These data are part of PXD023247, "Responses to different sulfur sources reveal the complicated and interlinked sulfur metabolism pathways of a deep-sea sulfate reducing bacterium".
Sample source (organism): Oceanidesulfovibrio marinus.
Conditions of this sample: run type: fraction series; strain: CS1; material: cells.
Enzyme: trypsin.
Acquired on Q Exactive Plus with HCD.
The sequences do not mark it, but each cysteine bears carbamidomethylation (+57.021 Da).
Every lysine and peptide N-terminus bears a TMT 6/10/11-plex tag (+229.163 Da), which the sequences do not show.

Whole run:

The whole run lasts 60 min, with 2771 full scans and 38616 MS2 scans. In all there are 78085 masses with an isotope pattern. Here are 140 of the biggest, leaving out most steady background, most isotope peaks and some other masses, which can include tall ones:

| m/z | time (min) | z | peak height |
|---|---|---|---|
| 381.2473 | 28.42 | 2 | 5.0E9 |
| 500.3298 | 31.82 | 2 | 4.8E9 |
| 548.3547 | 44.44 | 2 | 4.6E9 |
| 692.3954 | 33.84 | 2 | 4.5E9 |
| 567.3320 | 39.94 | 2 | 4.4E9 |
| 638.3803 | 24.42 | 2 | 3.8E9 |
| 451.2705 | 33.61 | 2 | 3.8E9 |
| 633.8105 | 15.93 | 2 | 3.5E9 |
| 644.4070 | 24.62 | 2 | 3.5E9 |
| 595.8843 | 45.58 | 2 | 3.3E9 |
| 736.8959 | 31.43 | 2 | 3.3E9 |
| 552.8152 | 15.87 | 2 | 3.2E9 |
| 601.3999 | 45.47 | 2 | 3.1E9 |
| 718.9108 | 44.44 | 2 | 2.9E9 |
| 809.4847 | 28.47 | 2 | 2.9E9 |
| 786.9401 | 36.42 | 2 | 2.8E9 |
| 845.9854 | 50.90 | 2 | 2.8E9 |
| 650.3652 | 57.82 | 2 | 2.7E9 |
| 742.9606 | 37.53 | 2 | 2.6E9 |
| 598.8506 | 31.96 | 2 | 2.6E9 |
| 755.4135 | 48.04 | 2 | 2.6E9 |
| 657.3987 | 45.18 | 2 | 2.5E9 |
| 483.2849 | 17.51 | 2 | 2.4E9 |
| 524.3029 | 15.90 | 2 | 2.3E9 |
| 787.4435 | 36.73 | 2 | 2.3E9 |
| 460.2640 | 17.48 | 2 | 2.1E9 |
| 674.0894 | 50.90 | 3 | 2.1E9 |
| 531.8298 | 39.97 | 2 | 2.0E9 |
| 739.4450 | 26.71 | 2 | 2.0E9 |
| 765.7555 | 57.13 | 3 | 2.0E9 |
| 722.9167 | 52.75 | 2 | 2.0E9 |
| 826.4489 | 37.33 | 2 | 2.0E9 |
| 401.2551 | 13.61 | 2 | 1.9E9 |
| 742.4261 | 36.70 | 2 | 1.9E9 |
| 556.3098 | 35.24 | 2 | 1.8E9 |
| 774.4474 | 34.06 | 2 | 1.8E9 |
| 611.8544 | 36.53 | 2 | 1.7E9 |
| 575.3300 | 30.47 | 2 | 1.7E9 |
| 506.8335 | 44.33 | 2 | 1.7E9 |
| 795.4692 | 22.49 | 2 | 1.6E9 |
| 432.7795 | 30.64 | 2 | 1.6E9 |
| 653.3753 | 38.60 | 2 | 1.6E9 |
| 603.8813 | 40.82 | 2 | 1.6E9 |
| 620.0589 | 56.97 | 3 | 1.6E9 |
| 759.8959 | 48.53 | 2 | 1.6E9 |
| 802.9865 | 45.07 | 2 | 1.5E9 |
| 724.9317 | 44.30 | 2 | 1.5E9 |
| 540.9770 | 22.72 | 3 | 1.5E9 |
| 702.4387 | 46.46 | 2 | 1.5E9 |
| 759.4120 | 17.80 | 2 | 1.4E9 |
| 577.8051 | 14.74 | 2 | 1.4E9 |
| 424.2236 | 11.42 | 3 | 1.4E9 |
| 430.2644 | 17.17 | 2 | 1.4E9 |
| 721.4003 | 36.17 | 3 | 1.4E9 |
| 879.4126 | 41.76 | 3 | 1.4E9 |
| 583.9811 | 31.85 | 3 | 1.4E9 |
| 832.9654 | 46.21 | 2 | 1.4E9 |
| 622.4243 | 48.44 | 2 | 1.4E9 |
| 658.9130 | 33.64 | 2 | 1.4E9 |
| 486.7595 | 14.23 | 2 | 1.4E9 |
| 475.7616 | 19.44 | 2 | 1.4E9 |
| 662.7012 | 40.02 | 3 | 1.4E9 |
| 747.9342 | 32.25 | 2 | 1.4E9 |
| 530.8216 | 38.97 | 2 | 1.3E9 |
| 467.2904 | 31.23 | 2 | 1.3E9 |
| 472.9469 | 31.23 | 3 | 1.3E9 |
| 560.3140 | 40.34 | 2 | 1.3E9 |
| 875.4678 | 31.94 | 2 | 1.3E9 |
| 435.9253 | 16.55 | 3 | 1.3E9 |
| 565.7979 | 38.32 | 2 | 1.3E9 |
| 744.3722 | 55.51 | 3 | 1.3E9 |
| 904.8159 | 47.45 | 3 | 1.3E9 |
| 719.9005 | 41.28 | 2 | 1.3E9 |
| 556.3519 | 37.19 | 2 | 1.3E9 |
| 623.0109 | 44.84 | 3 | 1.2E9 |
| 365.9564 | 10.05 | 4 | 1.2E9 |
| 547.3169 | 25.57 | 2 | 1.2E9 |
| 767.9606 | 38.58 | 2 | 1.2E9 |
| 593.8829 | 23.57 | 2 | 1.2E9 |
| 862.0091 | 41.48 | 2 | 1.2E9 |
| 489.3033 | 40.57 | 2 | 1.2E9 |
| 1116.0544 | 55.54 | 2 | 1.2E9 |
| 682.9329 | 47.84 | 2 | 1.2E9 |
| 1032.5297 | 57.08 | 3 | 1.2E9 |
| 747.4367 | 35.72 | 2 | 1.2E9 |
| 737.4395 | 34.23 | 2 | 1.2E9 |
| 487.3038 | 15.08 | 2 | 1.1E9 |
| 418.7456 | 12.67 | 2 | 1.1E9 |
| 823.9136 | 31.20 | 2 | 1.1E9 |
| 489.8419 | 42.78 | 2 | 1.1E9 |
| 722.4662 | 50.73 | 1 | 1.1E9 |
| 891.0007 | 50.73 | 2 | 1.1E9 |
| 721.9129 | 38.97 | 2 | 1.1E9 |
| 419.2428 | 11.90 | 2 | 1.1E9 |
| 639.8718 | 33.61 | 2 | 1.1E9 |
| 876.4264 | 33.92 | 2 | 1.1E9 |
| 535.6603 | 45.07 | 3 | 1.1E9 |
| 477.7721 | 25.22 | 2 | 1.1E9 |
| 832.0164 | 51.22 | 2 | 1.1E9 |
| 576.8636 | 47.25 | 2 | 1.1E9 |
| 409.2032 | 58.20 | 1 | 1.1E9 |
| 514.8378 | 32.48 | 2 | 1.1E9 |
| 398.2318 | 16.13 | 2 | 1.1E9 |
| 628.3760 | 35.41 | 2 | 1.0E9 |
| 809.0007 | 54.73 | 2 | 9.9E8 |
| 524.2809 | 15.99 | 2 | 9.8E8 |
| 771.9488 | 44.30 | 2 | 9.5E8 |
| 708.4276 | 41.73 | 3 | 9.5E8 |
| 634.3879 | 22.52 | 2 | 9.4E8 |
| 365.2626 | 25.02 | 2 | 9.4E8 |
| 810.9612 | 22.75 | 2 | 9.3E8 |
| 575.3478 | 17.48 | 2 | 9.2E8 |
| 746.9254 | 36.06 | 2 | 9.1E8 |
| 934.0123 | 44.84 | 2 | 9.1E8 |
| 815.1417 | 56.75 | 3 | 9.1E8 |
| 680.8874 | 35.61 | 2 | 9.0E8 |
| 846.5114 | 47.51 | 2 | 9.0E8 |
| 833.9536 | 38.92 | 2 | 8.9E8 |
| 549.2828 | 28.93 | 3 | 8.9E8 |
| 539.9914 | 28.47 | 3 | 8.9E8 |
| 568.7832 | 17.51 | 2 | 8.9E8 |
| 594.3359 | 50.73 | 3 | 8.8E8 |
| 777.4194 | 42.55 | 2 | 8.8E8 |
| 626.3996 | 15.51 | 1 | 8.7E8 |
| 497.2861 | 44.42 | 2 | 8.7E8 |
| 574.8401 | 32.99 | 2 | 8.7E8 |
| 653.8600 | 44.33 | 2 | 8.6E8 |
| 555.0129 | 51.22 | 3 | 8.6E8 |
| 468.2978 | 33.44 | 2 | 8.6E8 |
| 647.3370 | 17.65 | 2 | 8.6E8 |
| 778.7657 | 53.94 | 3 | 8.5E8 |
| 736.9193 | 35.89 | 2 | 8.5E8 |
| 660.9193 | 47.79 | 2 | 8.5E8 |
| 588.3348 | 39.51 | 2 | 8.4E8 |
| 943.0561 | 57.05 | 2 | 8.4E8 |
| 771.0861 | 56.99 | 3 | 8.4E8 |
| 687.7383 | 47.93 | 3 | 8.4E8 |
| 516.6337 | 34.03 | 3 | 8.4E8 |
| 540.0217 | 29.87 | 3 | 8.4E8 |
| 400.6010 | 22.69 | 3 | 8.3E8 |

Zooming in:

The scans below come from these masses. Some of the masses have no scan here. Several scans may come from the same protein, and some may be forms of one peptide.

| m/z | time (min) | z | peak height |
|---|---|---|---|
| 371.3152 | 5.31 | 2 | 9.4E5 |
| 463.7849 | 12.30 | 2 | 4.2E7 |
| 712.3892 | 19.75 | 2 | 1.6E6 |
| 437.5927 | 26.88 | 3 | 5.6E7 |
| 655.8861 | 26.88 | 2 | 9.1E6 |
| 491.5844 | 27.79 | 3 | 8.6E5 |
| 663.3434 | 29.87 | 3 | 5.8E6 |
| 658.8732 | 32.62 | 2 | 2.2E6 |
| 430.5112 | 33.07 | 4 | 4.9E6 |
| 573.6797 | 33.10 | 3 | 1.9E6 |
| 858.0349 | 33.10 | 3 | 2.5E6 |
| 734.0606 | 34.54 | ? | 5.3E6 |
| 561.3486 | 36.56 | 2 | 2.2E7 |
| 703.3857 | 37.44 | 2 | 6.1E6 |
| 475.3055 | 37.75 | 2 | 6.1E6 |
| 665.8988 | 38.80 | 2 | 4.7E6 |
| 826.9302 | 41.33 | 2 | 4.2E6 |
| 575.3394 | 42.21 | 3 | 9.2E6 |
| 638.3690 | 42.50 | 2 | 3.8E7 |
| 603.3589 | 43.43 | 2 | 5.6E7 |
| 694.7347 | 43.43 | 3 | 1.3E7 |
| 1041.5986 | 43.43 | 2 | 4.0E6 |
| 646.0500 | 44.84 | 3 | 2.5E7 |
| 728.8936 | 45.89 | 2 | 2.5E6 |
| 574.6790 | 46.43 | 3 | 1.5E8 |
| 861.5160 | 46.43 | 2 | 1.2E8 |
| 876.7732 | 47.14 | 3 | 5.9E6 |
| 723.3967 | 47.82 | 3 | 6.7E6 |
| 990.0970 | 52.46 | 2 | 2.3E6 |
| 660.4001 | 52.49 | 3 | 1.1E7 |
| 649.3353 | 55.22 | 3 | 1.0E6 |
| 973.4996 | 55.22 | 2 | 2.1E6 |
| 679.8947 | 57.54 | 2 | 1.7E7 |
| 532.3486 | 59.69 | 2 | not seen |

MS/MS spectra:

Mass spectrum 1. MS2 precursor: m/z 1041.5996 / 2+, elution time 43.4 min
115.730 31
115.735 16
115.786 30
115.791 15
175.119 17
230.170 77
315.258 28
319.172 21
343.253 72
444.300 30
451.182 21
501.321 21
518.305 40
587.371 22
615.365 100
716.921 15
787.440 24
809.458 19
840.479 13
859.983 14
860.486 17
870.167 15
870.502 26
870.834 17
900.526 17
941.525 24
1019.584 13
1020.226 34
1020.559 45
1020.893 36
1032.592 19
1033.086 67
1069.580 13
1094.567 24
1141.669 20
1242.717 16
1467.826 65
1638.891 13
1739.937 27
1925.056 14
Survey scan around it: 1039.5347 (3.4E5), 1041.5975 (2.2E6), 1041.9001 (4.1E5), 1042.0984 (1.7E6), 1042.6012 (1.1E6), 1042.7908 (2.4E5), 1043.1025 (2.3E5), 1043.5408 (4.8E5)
Peak assignments: y1+ 175.119, tag ion 230.170, a1+ 315.258, y3+ 319.172, b1+ 343.253, b2+ 444.300, b3+ 501.321, a4+ 587.371, b4+ 615.365, y8+ 787.440, b6+ 840.479, y9+ 900.526, b7+ 941.525, precursor-H2O++ 1032.592, precursor-NH3++ 1033.086, b9+ 1069.580, y12+ 1141.669, y13+ 1242.717, y15+ 1467.826, y17+ 1638.891, y18+ 1739.937
Candidate peptides:
1. ITGNPQTGALLGAQIVGSR	0.99

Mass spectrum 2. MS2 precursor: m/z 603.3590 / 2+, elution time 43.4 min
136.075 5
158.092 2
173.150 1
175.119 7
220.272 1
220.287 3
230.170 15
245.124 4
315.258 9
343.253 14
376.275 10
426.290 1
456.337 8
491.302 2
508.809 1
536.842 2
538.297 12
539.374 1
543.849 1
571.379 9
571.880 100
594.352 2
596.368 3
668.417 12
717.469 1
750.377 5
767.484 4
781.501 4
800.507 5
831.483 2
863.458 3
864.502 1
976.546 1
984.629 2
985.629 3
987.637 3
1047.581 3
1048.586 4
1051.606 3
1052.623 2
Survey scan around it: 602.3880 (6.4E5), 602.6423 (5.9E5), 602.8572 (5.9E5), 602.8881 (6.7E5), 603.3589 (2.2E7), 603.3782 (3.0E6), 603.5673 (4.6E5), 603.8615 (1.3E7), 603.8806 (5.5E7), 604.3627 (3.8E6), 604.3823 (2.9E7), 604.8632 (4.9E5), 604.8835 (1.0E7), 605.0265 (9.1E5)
Peak assignments: imm Y 136.075, y1-NH3+ 158.092, y1+ 175.119, tag ion 230.170, y2-NH3+ 245.124, a1+ 315.258, b1+ 343.253, b2+ 456.337, y4+ 538.297, precursor-H2O++ 594.352, b4+ 668.417, y6+ 750.377, b5+ 781.501, y7+ 863.458
Candidate peptides:
1. LLPDLYSR	0.99

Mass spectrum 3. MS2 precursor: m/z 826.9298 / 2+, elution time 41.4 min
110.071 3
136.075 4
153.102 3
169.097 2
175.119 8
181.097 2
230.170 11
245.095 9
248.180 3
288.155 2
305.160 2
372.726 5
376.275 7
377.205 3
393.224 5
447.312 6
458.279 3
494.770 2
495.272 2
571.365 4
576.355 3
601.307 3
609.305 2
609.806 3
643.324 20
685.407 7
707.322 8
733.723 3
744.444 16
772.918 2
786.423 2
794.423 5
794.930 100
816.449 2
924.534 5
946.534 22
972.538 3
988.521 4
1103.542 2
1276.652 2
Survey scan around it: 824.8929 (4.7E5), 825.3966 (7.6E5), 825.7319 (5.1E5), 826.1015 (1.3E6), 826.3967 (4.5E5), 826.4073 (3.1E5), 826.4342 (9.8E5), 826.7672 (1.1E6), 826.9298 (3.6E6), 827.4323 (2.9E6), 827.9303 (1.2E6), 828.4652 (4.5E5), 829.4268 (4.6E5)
Peak assignments: y1+ 175.119, tag ion 230.170, y2-NH3+ 305.160, b1+ 377.205, y3+ 393.224, b4-CH4SO+ 643.324, b4+ 707.322, precursor-CH4SO++ 794.930, y8+ 946.534, y11+ 1276.652
Candidate peptides:
1. M(ox)SQDPTLLEAFR	0.65

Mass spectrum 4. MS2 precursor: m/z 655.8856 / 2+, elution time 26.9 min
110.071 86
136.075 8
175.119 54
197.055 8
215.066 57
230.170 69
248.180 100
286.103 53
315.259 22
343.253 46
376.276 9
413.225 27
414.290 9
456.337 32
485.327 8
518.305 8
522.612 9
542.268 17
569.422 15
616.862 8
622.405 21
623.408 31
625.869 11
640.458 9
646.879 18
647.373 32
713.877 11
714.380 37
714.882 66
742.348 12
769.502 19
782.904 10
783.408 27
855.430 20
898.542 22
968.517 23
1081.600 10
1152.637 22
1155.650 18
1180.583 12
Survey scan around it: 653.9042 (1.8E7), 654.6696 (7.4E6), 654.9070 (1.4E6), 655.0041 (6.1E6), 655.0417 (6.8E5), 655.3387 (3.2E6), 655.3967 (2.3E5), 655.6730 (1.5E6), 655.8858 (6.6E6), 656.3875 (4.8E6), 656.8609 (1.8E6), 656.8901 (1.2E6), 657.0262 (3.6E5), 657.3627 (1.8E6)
Peak assignments: imm H 110.071, y1+ 175.119, tag ion 230.170, a1+ 315.259, b1+ 343.253, y3+ 413.225, b2+ 456.337, b7++ 518.305, y4+ 542.268, b3+ 569.422, b4+ 640.458, precursor-H2O++ 646.879, precursor-NH3++ 647.373, y6+ 742.348, b5+ 769.502, y7+ 855.430, b6+ 898.542, y8+ 968.517
Candidate peptides:
1. LILAEEHTR	0.99

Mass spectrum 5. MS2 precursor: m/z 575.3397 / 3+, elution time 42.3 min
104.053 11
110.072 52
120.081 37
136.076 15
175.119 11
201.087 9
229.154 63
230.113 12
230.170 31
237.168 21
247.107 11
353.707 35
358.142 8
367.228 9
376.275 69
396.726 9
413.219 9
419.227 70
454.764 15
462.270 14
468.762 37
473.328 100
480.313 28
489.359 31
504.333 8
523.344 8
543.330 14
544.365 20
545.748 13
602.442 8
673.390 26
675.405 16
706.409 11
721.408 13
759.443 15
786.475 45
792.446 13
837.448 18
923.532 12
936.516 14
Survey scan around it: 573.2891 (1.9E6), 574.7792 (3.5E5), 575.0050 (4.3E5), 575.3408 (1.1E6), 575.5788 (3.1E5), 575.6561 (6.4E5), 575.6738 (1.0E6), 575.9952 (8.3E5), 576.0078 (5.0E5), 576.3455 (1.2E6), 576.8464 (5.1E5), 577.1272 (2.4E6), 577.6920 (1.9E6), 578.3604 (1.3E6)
Peak assignments: imm M 104.053, imm H 110.072, tag ion 230.170, y2++ 237.168, b4++ 353.707, internal PEM 358.142, b1+ 367.228, y1+ 376.275, internal LMAP 413.219, b5++ 419.227, b6++ 468.762, y2+ 473.328, b2+ 480.313, y3+ 544.365, y4+ 675.405, b4+ 706.409, b5+ 837.448, b6+ 936.516
Candidate peptides:
1. HIPEMVLMAPK	0.99

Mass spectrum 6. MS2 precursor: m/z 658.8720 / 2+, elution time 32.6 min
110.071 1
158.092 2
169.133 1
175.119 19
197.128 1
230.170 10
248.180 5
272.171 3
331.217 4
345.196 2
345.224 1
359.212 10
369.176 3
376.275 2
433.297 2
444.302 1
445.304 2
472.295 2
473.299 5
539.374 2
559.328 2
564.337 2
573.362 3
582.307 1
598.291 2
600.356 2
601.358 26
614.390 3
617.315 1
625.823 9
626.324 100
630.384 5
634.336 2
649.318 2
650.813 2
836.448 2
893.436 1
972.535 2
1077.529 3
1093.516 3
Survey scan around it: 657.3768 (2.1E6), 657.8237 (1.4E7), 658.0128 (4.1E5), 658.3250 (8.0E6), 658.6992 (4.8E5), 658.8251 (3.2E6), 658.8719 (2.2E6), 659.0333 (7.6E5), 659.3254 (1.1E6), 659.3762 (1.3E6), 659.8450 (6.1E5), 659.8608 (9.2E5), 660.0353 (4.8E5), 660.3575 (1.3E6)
Peak assignments: y1-NH3+ 158.092, y1+ 175.119, tag ion 230.170, b1+ 345.196, y3+ 345.224, b8+ 972.535
Candidate peptides:
1. DLASGGLELGR	0.60

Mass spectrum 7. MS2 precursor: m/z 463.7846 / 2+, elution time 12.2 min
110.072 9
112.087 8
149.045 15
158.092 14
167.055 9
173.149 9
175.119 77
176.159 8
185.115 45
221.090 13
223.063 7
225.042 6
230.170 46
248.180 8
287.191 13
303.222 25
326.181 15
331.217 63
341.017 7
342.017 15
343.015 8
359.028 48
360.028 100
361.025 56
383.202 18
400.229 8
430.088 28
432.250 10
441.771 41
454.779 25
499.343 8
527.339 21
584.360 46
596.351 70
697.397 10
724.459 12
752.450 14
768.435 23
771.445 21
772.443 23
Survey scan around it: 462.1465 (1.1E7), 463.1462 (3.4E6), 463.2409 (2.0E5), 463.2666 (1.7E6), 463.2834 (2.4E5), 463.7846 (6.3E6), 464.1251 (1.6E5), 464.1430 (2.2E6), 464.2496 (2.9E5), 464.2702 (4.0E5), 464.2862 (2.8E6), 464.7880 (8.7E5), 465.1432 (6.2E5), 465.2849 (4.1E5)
Peak assignments: imm R-NH3 112.087, y1-NH3+ 158.092, y1+ 175.119, tag ion 230.170, a1+ 303.222, y3-NH3+ 326.181, b1+ 331.217, y4-NH3+ 383.202, y4+ 400.229, precursor-H2O++ 454.779, a3+ 499.343, b3+ 527.339, b4+ 584.360, y6+ 596.351, a6+ 724.459, b6+ 752.450
Candidate peptides:
1. TPVGPAR	0.50

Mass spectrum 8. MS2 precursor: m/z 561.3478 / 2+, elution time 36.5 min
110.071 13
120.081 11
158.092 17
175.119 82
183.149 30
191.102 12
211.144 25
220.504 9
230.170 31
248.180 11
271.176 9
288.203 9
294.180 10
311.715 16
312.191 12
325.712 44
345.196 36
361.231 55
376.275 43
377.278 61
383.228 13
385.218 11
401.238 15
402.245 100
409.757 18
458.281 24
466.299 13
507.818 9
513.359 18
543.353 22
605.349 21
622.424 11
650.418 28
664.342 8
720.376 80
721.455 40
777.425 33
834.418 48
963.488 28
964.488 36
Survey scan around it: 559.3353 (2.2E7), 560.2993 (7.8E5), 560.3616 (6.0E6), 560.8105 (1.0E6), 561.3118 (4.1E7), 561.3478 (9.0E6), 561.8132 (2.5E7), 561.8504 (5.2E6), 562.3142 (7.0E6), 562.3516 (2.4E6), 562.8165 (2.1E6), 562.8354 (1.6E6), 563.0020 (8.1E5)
Peak assignments: imm H 110.071, y2+ 191.102, tag ion 230.170, internal PLT-H2O 294.180, internal PLT 312.191, b4++ 325.712, b5++ 361.231, y4-H2O+ 383.228, y4+ 401.238, b6++ 409.757, b7++ 466.299, b8-H2O++ 507.818, b3+ 513.359, a4+ 622.424, b4+ 650.418, b5+ 721.455
Candidate peptides:
1. LLGHAPLTA	0.98

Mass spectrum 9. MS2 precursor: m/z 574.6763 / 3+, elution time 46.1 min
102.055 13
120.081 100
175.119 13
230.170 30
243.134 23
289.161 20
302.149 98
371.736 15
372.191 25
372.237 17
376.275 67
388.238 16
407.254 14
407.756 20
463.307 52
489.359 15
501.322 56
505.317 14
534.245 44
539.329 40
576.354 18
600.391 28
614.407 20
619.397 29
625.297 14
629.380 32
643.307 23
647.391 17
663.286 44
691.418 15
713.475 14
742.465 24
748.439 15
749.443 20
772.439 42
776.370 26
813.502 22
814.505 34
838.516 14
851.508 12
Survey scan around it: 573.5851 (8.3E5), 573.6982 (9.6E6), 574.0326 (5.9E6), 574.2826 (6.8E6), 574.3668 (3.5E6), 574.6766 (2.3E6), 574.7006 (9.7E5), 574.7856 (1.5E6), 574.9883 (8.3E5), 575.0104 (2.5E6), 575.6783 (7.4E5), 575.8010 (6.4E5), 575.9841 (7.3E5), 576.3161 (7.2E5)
Peak assignments: imm E 102.055, y1+ 175.119, tag ion 230.170, b2+ 388.238, b3+ 501.322, y5+ 539.329, b4+ 629.380, b5+ 742.465, y8+ 851.508
Candidate peptides:
1. GTLQLEAQLPLGPR	0.99

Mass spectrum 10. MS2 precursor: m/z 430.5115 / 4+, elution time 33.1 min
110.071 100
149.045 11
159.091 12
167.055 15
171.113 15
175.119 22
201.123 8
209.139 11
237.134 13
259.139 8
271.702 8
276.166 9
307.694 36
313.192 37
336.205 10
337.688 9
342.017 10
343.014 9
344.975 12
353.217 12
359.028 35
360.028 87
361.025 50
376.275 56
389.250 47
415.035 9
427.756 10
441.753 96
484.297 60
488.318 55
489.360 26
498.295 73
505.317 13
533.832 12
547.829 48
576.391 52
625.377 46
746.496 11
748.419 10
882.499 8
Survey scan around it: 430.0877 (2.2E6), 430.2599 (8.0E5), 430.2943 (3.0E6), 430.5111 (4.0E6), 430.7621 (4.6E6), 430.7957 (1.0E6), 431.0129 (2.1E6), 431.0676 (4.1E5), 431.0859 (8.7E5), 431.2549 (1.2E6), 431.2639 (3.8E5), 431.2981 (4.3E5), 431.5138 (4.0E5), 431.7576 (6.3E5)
Peak assignments: imm H 110.071, y1+ 175.119, internal VH-CO 209.139, internal VH 237.134, y2-NH3+ 259.139, y2+ 276.166, b3++ 307.694, y5++ 313.192, b4++ 336.205, y3+ 389.250, b6++ 441.753, y4+ 488.318, b7++ 498.295, b8++ 547.829, y5+ 625.377, b6+ 882.499
Candidate peptides:
1. RLDGPNLVHVLTR	0.99

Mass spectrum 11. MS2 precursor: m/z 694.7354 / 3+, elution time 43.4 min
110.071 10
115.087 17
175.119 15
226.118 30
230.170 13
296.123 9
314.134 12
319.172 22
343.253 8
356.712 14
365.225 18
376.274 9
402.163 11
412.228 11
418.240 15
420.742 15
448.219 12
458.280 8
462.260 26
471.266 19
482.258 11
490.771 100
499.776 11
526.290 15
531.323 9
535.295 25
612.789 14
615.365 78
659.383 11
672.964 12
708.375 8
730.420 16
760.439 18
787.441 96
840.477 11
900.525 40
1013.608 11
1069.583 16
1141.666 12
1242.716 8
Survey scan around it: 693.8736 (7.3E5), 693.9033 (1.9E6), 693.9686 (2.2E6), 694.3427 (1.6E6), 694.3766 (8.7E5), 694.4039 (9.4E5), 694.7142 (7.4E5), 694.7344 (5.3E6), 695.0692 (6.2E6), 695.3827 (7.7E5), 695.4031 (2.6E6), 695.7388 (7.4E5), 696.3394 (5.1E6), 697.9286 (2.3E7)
Same neutral mass as scan 1, in a different charge state and at about the same time. Recurring here: scan 1's b6+, b9+, y1+, y3+, y8+, y9+, y12+ and y13+.
Peak assignments: y1+ 175.119, internal PQ 226.118, tag ion 230.170, y3+ 319.172, b1+ 343.253, y7-H2O++ 356.712, y4+ 418.240, y5+ 531.323, b4+ 615.365, y6+ 659.383, y7+ 730.420, y8+ 787.441, b6+ 840.477, y9+ 900.525, y10+ 1013.608, b9+ 1069.583, y12+ 1141.666, y13+ 1242.716
Candidate peptides:
1. ITGNPQTGALLGAQIVGSR	0.99

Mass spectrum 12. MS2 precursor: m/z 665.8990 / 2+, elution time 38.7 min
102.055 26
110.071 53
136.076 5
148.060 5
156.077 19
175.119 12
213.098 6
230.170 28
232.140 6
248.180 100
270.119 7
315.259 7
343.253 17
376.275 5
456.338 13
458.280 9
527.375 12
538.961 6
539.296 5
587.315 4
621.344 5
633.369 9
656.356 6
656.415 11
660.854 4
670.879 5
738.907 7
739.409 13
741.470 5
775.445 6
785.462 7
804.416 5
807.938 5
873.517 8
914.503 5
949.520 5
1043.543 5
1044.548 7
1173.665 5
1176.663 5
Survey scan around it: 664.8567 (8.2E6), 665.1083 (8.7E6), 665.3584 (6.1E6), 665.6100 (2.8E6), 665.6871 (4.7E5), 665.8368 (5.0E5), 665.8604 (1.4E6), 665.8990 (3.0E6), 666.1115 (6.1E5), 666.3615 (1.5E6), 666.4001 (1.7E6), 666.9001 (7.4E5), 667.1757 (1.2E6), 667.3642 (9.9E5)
Peak assignments: y1+ 175.119, tag ion 230.170, a1+ 315.259, b1+ 343.253, b2+ 458.280, b5+ 741.470, y8+ 873.517
Candidate peptides:
1. LN(deam)GLIVQTSR	0.65

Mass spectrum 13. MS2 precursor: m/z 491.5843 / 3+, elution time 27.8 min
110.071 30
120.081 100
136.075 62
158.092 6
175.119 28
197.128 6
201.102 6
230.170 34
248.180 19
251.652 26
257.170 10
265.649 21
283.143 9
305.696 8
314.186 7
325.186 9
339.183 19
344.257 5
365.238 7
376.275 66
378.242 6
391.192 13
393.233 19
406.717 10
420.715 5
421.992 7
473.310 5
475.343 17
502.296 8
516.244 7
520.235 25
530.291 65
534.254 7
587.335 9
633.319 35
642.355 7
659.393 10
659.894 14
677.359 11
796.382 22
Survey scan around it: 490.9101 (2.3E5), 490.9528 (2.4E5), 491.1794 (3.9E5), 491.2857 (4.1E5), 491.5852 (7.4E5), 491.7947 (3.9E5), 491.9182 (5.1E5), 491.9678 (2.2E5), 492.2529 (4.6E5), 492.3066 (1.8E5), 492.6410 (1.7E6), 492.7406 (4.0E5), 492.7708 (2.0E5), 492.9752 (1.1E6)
Peak assignments: imm H 110.071, imm F 120.081, imm Y 136.075, y1-NH3+ 158.092, y1+ 175.119, tag ion 230.170, b2++ 265.649, b3++ 339.183, a1+ 365.238, y3+ 391.192, b1+ 393.233, b4++ 420.715, a2+ 502.296, y4+ 520.235, b2+ 530.291, y5+ 633.319, b3+ 677.359, y6+ 796.382
Candidate peptides:
1. YHFYLESER	0.99

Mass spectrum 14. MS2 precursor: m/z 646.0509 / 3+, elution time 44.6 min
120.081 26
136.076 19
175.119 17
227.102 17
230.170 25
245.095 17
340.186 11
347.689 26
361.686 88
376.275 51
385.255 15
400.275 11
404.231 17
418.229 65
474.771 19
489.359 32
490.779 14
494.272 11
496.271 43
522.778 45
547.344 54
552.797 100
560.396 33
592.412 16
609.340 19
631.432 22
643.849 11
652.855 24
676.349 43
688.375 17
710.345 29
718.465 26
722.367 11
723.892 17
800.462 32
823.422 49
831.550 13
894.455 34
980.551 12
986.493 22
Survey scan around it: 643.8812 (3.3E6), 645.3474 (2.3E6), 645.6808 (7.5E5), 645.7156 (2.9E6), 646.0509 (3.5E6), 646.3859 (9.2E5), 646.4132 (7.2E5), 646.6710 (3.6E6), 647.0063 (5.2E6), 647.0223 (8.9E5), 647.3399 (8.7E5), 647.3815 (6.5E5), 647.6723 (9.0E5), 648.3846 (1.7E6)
Peak assignments: imm Y 136.076, tag ion 230.170, y1+ 376.275, y2+ 489.359, b7++ 552.797, y3+ 560.396, b8++ 609.340, y4+ 631.432, b9-H2O++ 643.849, b9++ 652.855, b10++ 688.375, y5+ 718.465, b11++ 723.892, y6+ 831.550
Candidate peptides:
1. RYPTLEDLSAAIK isolated at M+1	0.99

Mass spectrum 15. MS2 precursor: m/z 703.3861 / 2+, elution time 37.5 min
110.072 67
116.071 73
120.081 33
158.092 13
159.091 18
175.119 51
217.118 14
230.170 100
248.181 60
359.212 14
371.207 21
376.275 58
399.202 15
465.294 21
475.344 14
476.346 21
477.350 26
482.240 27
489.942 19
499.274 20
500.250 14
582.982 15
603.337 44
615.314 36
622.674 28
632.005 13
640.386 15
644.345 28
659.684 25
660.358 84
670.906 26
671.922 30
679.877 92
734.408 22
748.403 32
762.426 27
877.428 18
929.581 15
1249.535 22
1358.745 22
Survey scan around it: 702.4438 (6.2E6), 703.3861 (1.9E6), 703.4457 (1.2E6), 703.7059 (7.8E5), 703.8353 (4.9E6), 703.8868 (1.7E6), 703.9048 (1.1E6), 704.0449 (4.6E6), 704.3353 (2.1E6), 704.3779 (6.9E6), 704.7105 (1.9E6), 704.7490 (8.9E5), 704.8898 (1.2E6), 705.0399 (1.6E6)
Peak assignments: imm F 120.081, y1-NH3+ 158.092, y1+ 175.119, tag ion 230.170, b1+ 359.212, b4+ 644.345, y7+ 762.426
Candidate peptides:
1. EGLDVGVFNAR	0.90

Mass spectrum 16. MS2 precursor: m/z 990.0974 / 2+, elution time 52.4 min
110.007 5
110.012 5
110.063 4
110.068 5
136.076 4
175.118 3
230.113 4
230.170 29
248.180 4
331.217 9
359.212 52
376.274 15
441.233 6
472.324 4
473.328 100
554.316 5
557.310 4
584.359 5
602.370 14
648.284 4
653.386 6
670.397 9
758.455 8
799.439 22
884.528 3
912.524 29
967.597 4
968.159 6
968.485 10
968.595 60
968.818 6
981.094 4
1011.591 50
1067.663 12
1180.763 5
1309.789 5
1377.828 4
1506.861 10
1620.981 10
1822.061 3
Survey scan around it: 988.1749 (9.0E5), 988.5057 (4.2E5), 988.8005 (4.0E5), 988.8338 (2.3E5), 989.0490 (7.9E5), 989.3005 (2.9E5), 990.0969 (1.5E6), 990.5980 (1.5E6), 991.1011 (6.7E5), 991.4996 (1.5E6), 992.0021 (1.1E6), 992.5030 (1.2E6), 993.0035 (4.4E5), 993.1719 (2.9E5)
Peak assignments: tag ion 230.170, a1+ 331.217, b1+ 359.212, y1+ 376.274, internal PTLE 441.233, y2+ 473.328, internal PTLEI 554.316, b3+ 557.310, y3-H2O+ 584.359, y3+ 602.370, internal PTLEIV 653.386, b4+ 670.397, y5+ 758.455, b5+ 799.439, a6+ 884.528, b6+ 912.524, y7+ 968.595, precursor-H2O++ 981.094, b7+ 1011.591, y8+ 1067.663, y10+ 1309.789, b11+ 1377.828, b12+ 1506.861, y13+ 1620.981
Candidate peptides:
1. EPTLEIVPLGVEPK	0.99

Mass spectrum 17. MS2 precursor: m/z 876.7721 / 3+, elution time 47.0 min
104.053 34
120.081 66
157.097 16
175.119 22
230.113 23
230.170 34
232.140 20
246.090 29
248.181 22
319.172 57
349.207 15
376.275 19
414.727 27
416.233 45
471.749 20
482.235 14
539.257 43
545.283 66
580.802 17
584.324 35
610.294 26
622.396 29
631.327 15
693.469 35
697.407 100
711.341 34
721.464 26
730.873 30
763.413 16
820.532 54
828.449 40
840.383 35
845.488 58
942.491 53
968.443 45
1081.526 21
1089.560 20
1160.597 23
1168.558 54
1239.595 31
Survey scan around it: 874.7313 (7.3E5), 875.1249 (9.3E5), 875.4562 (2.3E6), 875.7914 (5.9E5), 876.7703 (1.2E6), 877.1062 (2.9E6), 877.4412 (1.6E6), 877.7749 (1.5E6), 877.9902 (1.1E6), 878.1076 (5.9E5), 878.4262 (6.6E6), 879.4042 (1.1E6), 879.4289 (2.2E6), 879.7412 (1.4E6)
Peak assignments: imm M 104.053, imm F 120.081, y1+ 175.119, internal TQ 230.113, tag ion 230.170, y2+ 232.140, internal MN 246.090, y3+ 319.172, b2+ 416.233, y4+ 482.235, y5+ 539.257, b4+ 584.324, y6+ 610.294, b5+ 697.407, y7+ 711.341, b6+ 828.449, y8+ 840.383, b7+ 942.491, y9+ 968.443, y10+ 1081.526, b8+ 1089.560, b9+ 1160.597, y11+ 1168.558, y12+ 1239.595
Candidate peptides:
1. ADPALMNFATQASLQETAGYSGR	0.99

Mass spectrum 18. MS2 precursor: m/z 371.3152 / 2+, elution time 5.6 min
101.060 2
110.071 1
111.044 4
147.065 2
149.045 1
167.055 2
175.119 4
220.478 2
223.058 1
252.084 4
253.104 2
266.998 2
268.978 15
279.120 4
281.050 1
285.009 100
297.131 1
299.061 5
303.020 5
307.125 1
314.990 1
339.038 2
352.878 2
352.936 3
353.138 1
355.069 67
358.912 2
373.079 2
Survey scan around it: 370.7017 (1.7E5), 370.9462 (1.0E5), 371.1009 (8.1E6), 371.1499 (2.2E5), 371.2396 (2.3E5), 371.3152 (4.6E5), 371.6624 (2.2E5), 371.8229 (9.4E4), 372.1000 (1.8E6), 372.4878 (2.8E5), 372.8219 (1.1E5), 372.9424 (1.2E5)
Peak assignments: nothing assigned
Candidate peptides: not identified

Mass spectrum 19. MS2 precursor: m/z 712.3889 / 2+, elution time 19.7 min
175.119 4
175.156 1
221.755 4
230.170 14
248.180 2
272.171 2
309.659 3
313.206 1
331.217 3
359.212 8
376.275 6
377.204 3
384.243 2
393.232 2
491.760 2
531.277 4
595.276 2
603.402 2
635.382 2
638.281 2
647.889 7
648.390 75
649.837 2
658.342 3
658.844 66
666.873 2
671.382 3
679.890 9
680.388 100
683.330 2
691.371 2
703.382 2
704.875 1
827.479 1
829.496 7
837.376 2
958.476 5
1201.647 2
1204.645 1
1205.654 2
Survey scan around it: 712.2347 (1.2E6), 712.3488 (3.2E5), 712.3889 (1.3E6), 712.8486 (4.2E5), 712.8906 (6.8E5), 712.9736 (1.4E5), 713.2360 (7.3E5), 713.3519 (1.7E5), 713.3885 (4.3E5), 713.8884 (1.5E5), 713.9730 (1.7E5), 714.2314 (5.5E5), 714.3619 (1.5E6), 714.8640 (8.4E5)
Peak assignments: tag ion 230.170, y1+ 376.275, b1+ 377.204, b2-CH4SO+ 384.243, b3-CH4SO+ 531.277, b3+ 595.276, y3+ 603.402, precursor-CH4SO++ 680.388, precursor-H2O++ 703.382, y5+ 829.496
Candidate peptides:
1. M(ox)AM(ox)PENLK	0.90

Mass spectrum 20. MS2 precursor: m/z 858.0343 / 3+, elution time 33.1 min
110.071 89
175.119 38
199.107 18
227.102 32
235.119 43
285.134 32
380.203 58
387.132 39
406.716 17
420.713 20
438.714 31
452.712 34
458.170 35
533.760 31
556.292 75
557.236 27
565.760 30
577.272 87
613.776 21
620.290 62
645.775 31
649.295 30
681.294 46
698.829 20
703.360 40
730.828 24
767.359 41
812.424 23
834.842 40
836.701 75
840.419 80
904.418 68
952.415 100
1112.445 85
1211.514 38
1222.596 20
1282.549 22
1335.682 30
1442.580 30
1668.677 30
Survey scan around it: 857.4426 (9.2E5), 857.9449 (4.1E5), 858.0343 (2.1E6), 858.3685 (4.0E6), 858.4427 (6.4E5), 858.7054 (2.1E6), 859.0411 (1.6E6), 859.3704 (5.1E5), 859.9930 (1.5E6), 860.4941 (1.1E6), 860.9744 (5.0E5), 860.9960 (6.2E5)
Peak assignments: imm H 110.071, y1+ 175.119, internal PE-CO 199.107, internal PE 227.102, internal HP 235.119, internal FH 285.134, internal PEC 387.132, b5++ 452.712, internal PECA 458.170, b3-CH4SO+ 556.292, internal PECAV 557.236, b7++ 565.760, y4+ 577.272, b3+ 620.290, b8++ 645.775, b9++ 681.294, b4-CH4SO+ 703.360, b10++ 730.828, b4+ 767.359, y13++ 834.842, precursor-CH4SO+++ 836.701, b5-CH4SO+ 840.419, b5+ 904.418, y7+ 952.415, y8+ 1112.445, y9+ 1211.514, y10+ 1282.549, y11+ 1442.580, y13+ 1668.677
Candidate peptides:
1. M(ox)QDFHPECAVCPYDWSER	0.99

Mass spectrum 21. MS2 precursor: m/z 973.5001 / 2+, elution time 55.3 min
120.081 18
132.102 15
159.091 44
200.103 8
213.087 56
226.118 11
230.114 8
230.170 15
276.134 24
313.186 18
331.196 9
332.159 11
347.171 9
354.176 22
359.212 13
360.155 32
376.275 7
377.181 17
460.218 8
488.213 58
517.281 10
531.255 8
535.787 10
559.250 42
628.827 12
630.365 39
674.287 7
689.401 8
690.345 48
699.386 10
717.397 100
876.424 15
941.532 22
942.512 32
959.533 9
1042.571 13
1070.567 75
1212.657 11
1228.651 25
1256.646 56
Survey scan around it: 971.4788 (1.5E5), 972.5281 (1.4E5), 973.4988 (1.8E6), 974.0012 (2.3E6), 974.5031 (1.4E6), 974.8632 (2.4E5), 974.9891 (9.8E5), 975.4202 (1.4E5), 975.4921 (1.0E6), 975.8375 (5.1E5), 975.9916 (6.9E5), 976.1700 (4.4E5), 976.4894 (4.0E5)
Peak assignments: imm F 120.081, y1+ 132.102, imm W 159.091, internal QA 200.103, internal PD 213.087, internal PQ 226.118, tag ion 230.170, internal FQ 276.134, y3-H2O+ 313.186, y3+ 331.196, internal FQA 347.171, internal PQQ 354.176, b1+ 359.212, internal PDF 360.155, internal PDFQ 488.213, b3+ 517.281, internal PDFQA 559.250, b4+ 630.365, a5+ 689.401, y6+ 690.345, b5-H2O+ 699.386, b5+ 717.397, y7+ 876.424, b7+ 942.512, a8+ 1042.571, b8+ 1070.567, a9+ 1228.651, b9+ 1256.646
Candidate peptides:
1. ETGLSPQQWPDFQAL	0.99

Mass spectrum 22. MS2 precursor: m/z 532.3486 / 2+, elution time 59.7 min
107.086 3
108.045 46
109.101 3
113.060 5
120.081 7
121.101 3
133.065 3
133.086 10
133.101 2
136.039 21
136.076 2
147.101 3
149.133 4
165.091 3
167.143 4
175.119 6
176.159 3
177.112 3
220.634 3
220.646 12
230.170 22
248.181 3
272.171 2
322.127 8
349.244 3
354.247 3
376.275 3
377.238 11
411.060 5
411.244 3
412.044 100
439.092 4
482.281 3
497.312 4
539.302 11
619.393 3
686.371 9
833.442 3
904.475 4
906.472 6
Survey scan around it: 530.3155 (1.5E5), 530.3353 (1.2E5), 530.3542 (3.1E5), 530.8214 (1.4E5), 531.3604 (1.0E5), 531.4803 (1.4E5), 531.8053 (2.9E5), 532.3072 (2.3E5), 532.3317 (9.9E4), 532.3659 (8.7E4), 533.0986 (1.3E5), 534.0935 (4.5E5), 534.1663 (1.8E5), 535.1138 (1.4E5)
Peak assignments: nothing assigned
Candidate peptides: none found

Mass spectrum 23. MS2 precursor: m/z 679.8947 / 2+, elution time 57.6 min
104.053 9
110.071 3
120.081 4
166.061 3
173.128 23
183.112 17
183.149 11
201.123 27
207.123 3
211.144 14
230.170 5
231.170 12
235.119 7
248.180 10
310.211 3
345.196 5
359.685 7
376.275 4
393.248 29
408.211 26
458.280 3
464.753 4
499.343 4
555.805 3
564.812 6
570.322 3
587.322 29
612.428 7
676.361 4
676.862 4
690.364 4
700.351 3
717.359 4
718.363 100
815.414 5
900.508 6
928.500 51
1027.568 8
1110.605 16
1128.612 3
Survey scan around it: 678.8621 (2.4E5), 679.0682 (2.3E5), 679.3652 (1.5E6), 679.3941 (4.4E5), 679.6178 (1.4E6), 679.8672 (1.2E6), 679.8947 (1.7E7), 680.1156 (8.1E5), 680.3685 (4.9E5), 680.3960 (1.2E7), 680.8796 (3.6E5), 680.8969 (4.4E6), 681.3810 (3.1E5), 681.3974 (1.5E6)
Peak assignments: imm M 104.053, internal VT-CO 173.128, internal VT-H2O 183.112, internal PL-CO 183.149, internal VT 201.123, internal PL 211.144, tag ion 230.170, y2+ 231.170, internal PLV 310.211, b1+ 345.196, b2+ 458.280, b3+ 587.322, a4+ 690.364, b4-H2O+ 700.351, b4+ 718.363, b5+ 815.414, a6+ 900.508, b6+ 928.500, b7+ 1027.568, b8-H2O+ 1110.605, b8+ 1128.612
Candidate peptides:
1. DLEMPLVTVL	0.99

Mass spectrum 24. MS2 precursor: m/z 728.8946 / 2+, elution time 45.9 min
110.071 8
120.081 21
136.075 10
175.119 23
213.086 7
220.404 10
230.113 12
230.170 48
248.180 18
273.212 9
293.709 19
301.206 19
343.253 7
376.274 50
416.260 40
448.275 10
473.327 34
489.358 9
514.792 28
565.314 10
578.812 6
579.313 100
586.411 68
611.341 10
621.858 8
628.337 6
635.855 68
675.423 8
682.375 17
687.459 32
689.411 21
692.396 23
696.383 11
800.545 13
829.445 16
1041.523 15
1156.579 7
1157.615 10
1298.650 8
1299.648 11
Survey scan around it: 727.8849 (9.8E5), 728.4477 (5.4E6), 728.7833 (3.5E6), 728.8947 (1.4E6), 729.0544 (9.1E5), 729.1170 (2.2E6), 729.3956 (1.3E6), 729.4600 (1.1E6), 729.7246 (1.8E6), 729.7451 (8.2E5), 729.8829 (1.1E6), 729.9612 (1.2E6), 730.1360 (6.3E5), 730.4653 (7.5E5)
Peak assignments: imm F 120.081, imm Y 136.075, y1+ 175.119, tag ion 230.170, a1+ 273.212, b1+ 301.206, y3+ 416.260, b2+ 448.275, b3+ 611.341, y5+ 628.337, b4+ 682.375, b5+ 829.445, b7+ 1041.523, y9+ 1156.579
Candidate peptides:
1. AFYAFPDLQR	0.99

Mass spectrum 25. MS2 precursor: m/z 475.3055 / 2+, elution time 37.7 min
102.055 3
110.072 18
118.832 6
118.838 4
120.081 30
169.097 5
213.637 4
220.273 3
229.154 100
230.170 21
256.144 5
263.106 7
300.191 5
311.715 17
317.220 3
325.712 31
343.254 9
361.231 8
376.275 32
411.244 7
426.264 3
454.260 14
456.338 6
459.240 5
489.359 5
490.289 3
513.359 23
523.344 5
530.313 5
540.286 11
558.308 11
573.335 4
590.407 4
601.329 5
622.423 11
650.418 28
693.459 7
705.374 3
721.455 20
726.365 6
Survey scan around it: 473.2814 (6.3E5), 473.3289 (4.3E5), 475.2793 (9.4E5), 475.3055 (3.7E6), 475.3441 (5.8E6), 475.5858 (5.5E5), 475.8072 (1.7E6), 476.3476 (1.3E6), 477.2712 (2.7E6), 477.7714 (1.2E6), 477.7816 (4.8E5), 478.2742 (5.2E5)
Compared with scan 8, the neutral mass is about 172.08 Da lighter. Recurring here: scan 8's b3+, b4+, b4++, b5+ and b5++. Shifted by that mass: scan 8's y4+ to 229.154 (y2+ here).
Peak assignments: imm H 110.072, internal AP 169.097, y2+ 229.154, tag ion 230.170, y3+ 300.191, b4++ 325.712, b1+ 343.254, b5++ 361.231, b2+ 456.338, b3+ 513.359, a4+ 622.423, b4+ 650.418, a5+ 693.459, b5+ 721.455
Candidate peptides:
1. LLGHAPL	0.90

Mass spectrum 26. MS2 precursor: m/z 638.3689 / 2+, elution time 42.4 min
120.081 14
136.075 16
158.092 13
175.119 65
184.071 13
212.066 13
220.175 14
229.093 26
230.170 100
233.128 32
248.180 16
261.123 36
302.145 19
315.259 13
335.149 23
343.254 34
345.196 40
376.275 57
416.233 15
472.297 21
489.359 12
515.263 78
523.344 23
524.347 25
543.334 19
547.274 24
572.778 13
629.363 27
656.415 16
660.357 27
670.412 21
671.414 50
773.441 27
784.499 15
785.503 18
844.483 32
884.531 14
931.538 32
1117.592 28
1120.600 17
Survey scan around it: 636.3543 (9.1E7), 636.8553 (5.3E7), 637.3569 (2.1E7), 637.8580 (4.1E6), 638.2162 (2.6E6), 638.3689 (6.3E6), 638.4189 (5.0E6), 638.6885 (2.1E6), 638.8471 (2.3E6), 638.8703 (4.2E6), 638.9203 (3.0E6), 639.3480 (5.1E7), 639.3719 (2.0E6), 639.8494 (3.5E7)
Peak assignments: y1-NH3+ 158.092, y1+ 175.119, tag ion 230.170, y3-NH3+ 302.145, b1+ 345.196, b2+ 416.233, b3+ 547.274, precursor-H2O++ 629.363, b4+ 660.357, b5+ 773.441, b6+ 844.483, y9+ 931.538
Candidate peptides:
1. DAMILALGSR	0.99

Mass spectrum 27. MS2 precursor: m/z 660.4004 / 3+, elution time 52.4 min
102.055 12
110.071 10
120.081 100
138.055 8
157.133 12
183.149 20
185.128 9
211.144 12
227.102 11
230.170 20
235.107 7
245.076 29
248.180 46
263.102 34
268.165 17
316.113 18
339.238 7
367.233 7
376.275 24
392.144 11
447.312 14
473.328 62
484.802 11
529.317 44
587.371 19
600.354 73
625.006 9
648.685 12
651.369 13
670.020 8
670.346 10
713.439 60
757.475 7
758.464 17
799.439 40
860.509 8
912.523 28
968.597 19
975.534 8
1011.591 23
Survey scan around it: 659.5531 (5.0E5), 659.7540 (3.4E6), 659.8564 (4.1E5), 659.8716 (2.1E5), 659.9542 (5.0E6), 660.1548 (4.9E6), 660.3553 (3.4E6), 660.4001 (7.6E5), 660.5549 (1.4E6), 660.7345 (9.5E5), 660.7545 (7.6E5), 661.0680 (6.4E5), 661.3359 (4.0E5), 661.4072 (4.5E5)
The same neutral mass as scan 16, at another charge and at about the same time. The peaks in common include scan 16's b5+, b6+, b7+, y1+, y2+, y5+ and y7+.
Peak assignments: imm E 102.055, tag ion 230.170, internal PLG 268.165, internal VPLG 367.233, y1+ 376.275, y2+ 473.328, y7++ 484.802, a3+ 529.317, y5+ 758.464, b5+ 799.439, b6+ 912.523, y7+ 968.597, b7+ 1011.591
Candidate peptides:
1. EPTLEIVPLGVEPK	0.90

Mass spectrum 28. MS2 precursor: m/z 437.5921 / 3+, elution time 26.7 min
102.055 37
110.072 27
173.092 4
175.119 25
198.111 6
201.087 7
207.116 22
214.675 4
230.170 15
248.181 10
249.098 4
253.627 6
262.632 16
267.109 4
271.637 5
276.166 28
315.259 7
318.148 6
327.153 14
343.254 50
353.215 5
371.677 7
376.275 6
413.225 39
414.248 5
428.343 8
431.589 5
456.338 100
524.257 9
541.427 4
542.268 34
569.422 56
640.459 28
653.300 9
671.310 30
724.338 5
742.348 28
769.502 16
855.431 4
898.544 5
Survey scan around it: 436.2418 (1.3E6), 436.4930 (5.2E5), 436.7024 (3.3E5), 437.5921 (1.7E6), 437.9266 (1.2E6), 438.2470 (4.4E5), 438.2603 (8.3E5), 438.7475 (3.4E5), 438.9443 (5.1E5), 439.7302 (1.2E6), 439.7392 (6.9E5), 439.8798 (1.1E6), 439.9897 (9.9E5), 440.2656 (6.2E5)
The same neutral mass as scan 4, in a different charge state and at about the same time. The peaks in common include scan 4's b4+, b5+, b6+, y1+, y3+, y4+, y6+ and y7+.
Peak assignments: imm E 102.055, imm H 110.072, internal AE-CO 173.092, y1+ 175.119, y3-H2O++ 198.111, internal AE 201.087, y3++ 207.116, tag ion 230.170, internal EH-H2O 249.098, y4-H2O++ 262.632, internal EH 267.109, y4++ 271.637, y2+ 276.166, a1+ 315.259, y5-H2O++ 327.153, b1+ 343.254, y6++ 371.677, y3+ 413.225, a2+ 428.343, precursor-H2O+++ 431.589, b2+ 456.338, y4-H2O+ 524.257, a3+ 541.427, y4+ 542.268, b3+ 569.422, b4+ 640.459, y5-H2O+ 653.300, y5+ 671.310, y6-H2O+ 724.338, y6+ 742.348, b5+ 769.502, y7+ 855.431, b6+ 898.544
Candidate peptides:
1. LILAEEHTR	0.99

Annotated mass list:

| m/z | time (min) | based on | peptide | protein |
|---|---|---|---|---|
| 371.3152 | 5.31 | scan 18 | unlabelled | - |
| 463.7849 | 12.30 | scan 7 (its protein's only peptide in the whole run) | TPVGPAR (only a guess) | Uncharacterized protein (A0A6P1ZGH5), if the peptide is right (rests on one peptide) |
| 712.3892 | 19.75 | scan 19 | M(ox)AM(ox)PENLK | DNA polymerase I (A0ABX6NIY4) |
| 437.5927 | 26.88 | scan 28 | LILAEEHTR | dxs |
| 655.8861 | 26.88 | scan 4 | LILAEEHTR | dxs |
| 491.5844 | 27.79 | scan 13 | YHFYLESER | Glycosyl transferase (A0A6P1ZM69) |
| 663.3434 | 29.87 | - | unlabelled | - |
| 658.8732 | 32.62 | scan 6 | DLASGGLELGR (uncertain) | DNA polymerase I (A0ABX6NIY4), if the peptide is right |
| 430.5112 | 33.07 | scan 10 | RLDGPNLVHVLTR | dxs |
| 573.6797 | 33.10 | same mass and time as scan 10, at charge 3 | RLDGPNLVHVLTR | dxs |
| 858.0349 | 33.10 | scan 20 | M(ox)QDFHPECAVCPYDWSER | DUF1847 domain-containing protein (A0A6P1ZKR5) |
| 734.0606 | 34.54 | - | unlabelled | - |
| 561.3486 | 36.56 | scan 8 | LLGHAPLTA | DUF1847 domain-containing protein (A0A6P1ZKR5) |
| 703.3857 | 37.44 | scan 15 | EGLDVGVFNAR | dxs |
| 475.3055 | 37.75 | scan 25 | LLGHAPL | DUF1847 domain-containing protein (A0A6P1ZKR5) |
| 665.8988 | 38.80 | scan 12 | LN(deam)GLIVQTSR (uncertain) | Glycosyl transferase (A0A6P1ZM69), if the peptide is right |
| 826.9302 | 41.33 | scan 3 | M(ox)SQDPTLLEAFR (uncertain) | DNA polymerase I (A0ABX6NIY4), if the peptide is right |
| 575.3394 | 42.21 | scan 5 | HIPEMVLMAPK | dxs |
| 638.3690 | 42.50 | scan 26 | DAMILALGSR | dxs |
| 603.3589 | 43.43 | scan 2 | LLPDLYSR | DNA polymerase I (A0ABX6NIY4) |
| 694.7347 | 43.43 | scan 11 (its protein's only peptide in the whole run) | ITGNPQTGALLGAQIVGSR | CoA-disulfide reductase (A0ABX6NE03) (rests on one peptide) |
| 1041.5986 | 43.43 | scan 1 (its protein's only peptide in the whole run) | ITGNPQTGALLGAQIVGSR | CoA-disulfide reductase (A0ABX6NE03) (rests on one peptide) |
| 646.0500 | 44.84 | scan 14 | RYPTLEDLSAAIK isolated at M+1 | DNA polymerase I (A0ABX6NIY4) |
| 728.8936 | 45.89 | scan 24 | AFYAFPDLQR | DNA polymerase I (A0ABX6NIY4) |
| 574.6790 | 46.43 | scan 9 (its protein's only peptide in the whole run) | GTLQLEAQLPLGPR | fliO (rests on one peptide) |
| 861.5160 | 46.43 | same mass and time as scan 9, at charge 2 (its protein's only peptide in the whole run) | GTLQLEAQLPLGPR | fliO (rests on one peptide) |
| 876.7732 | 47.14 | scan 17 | ADPALMNFATQASLQETAGYSGR | DUF1847 domain-containing protein (A0A6P1ZKR5) |
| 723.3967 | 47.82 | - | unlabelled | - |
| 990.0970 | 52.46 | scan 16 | EPTLEIVPLGVEPK | Glycosyl transferase (A0A6P1ZM69) |
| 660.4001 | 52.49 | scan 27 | EPTLEIVPLGVEPK | Glycosyl transferase (A0A6P1ZM69) |
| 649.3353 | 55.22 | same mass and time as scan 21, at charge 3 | ETGLSPQQWPDFQAL | DNA polymerase I (A0ABX6NIY4) |
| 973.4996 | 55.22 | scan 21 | ETGLSPQQWPDFQAL | DNA polymerase I (A0ABX6NIY4) |
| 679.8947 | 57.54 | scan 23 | DLEMPLVTVL | DNA polymerase I (A0ABX6NIY4) |
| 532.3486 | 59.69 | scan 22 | unlabelled | - |

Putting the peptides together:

- Scans 2, 14, 19, 21, 23 and 24: 6 peptides of DNA polymerase I (E8L03_15100, A0ABX6NIY4). These scans cover residues 26-35, 87-94, 174-188, 213-225, 465-474 and 761-768 of its 871 residues. Scans 3 and 6 may belong here too.
- Scans 4, 5, 10, 15, 26 and 28: 5 peptides of 1-deoxy-D-xylulose-5-phosphate synthase (dxs, A0ABX6NLU3). These scans cover residues 270-282, 445-455, 508-517, 531-541 and 561-569 of its 633 residues.
- Scans 8, 17, 20 and 25: 4 peptides of DUF1847 domain-containing protein (DQK91_04405, A0A6P1ZKR5). These scans cover residues 1-18, 49-71 and 206-214 of its 230 residues.
- Scans 13, 16 and 27: 2 peptides of Glycosyl transferase (DQK91_06405, A0A6P1ZM69). These scans cover residues 66-74 and 203-216 of its 589 residues. Scan 12 may belong here too.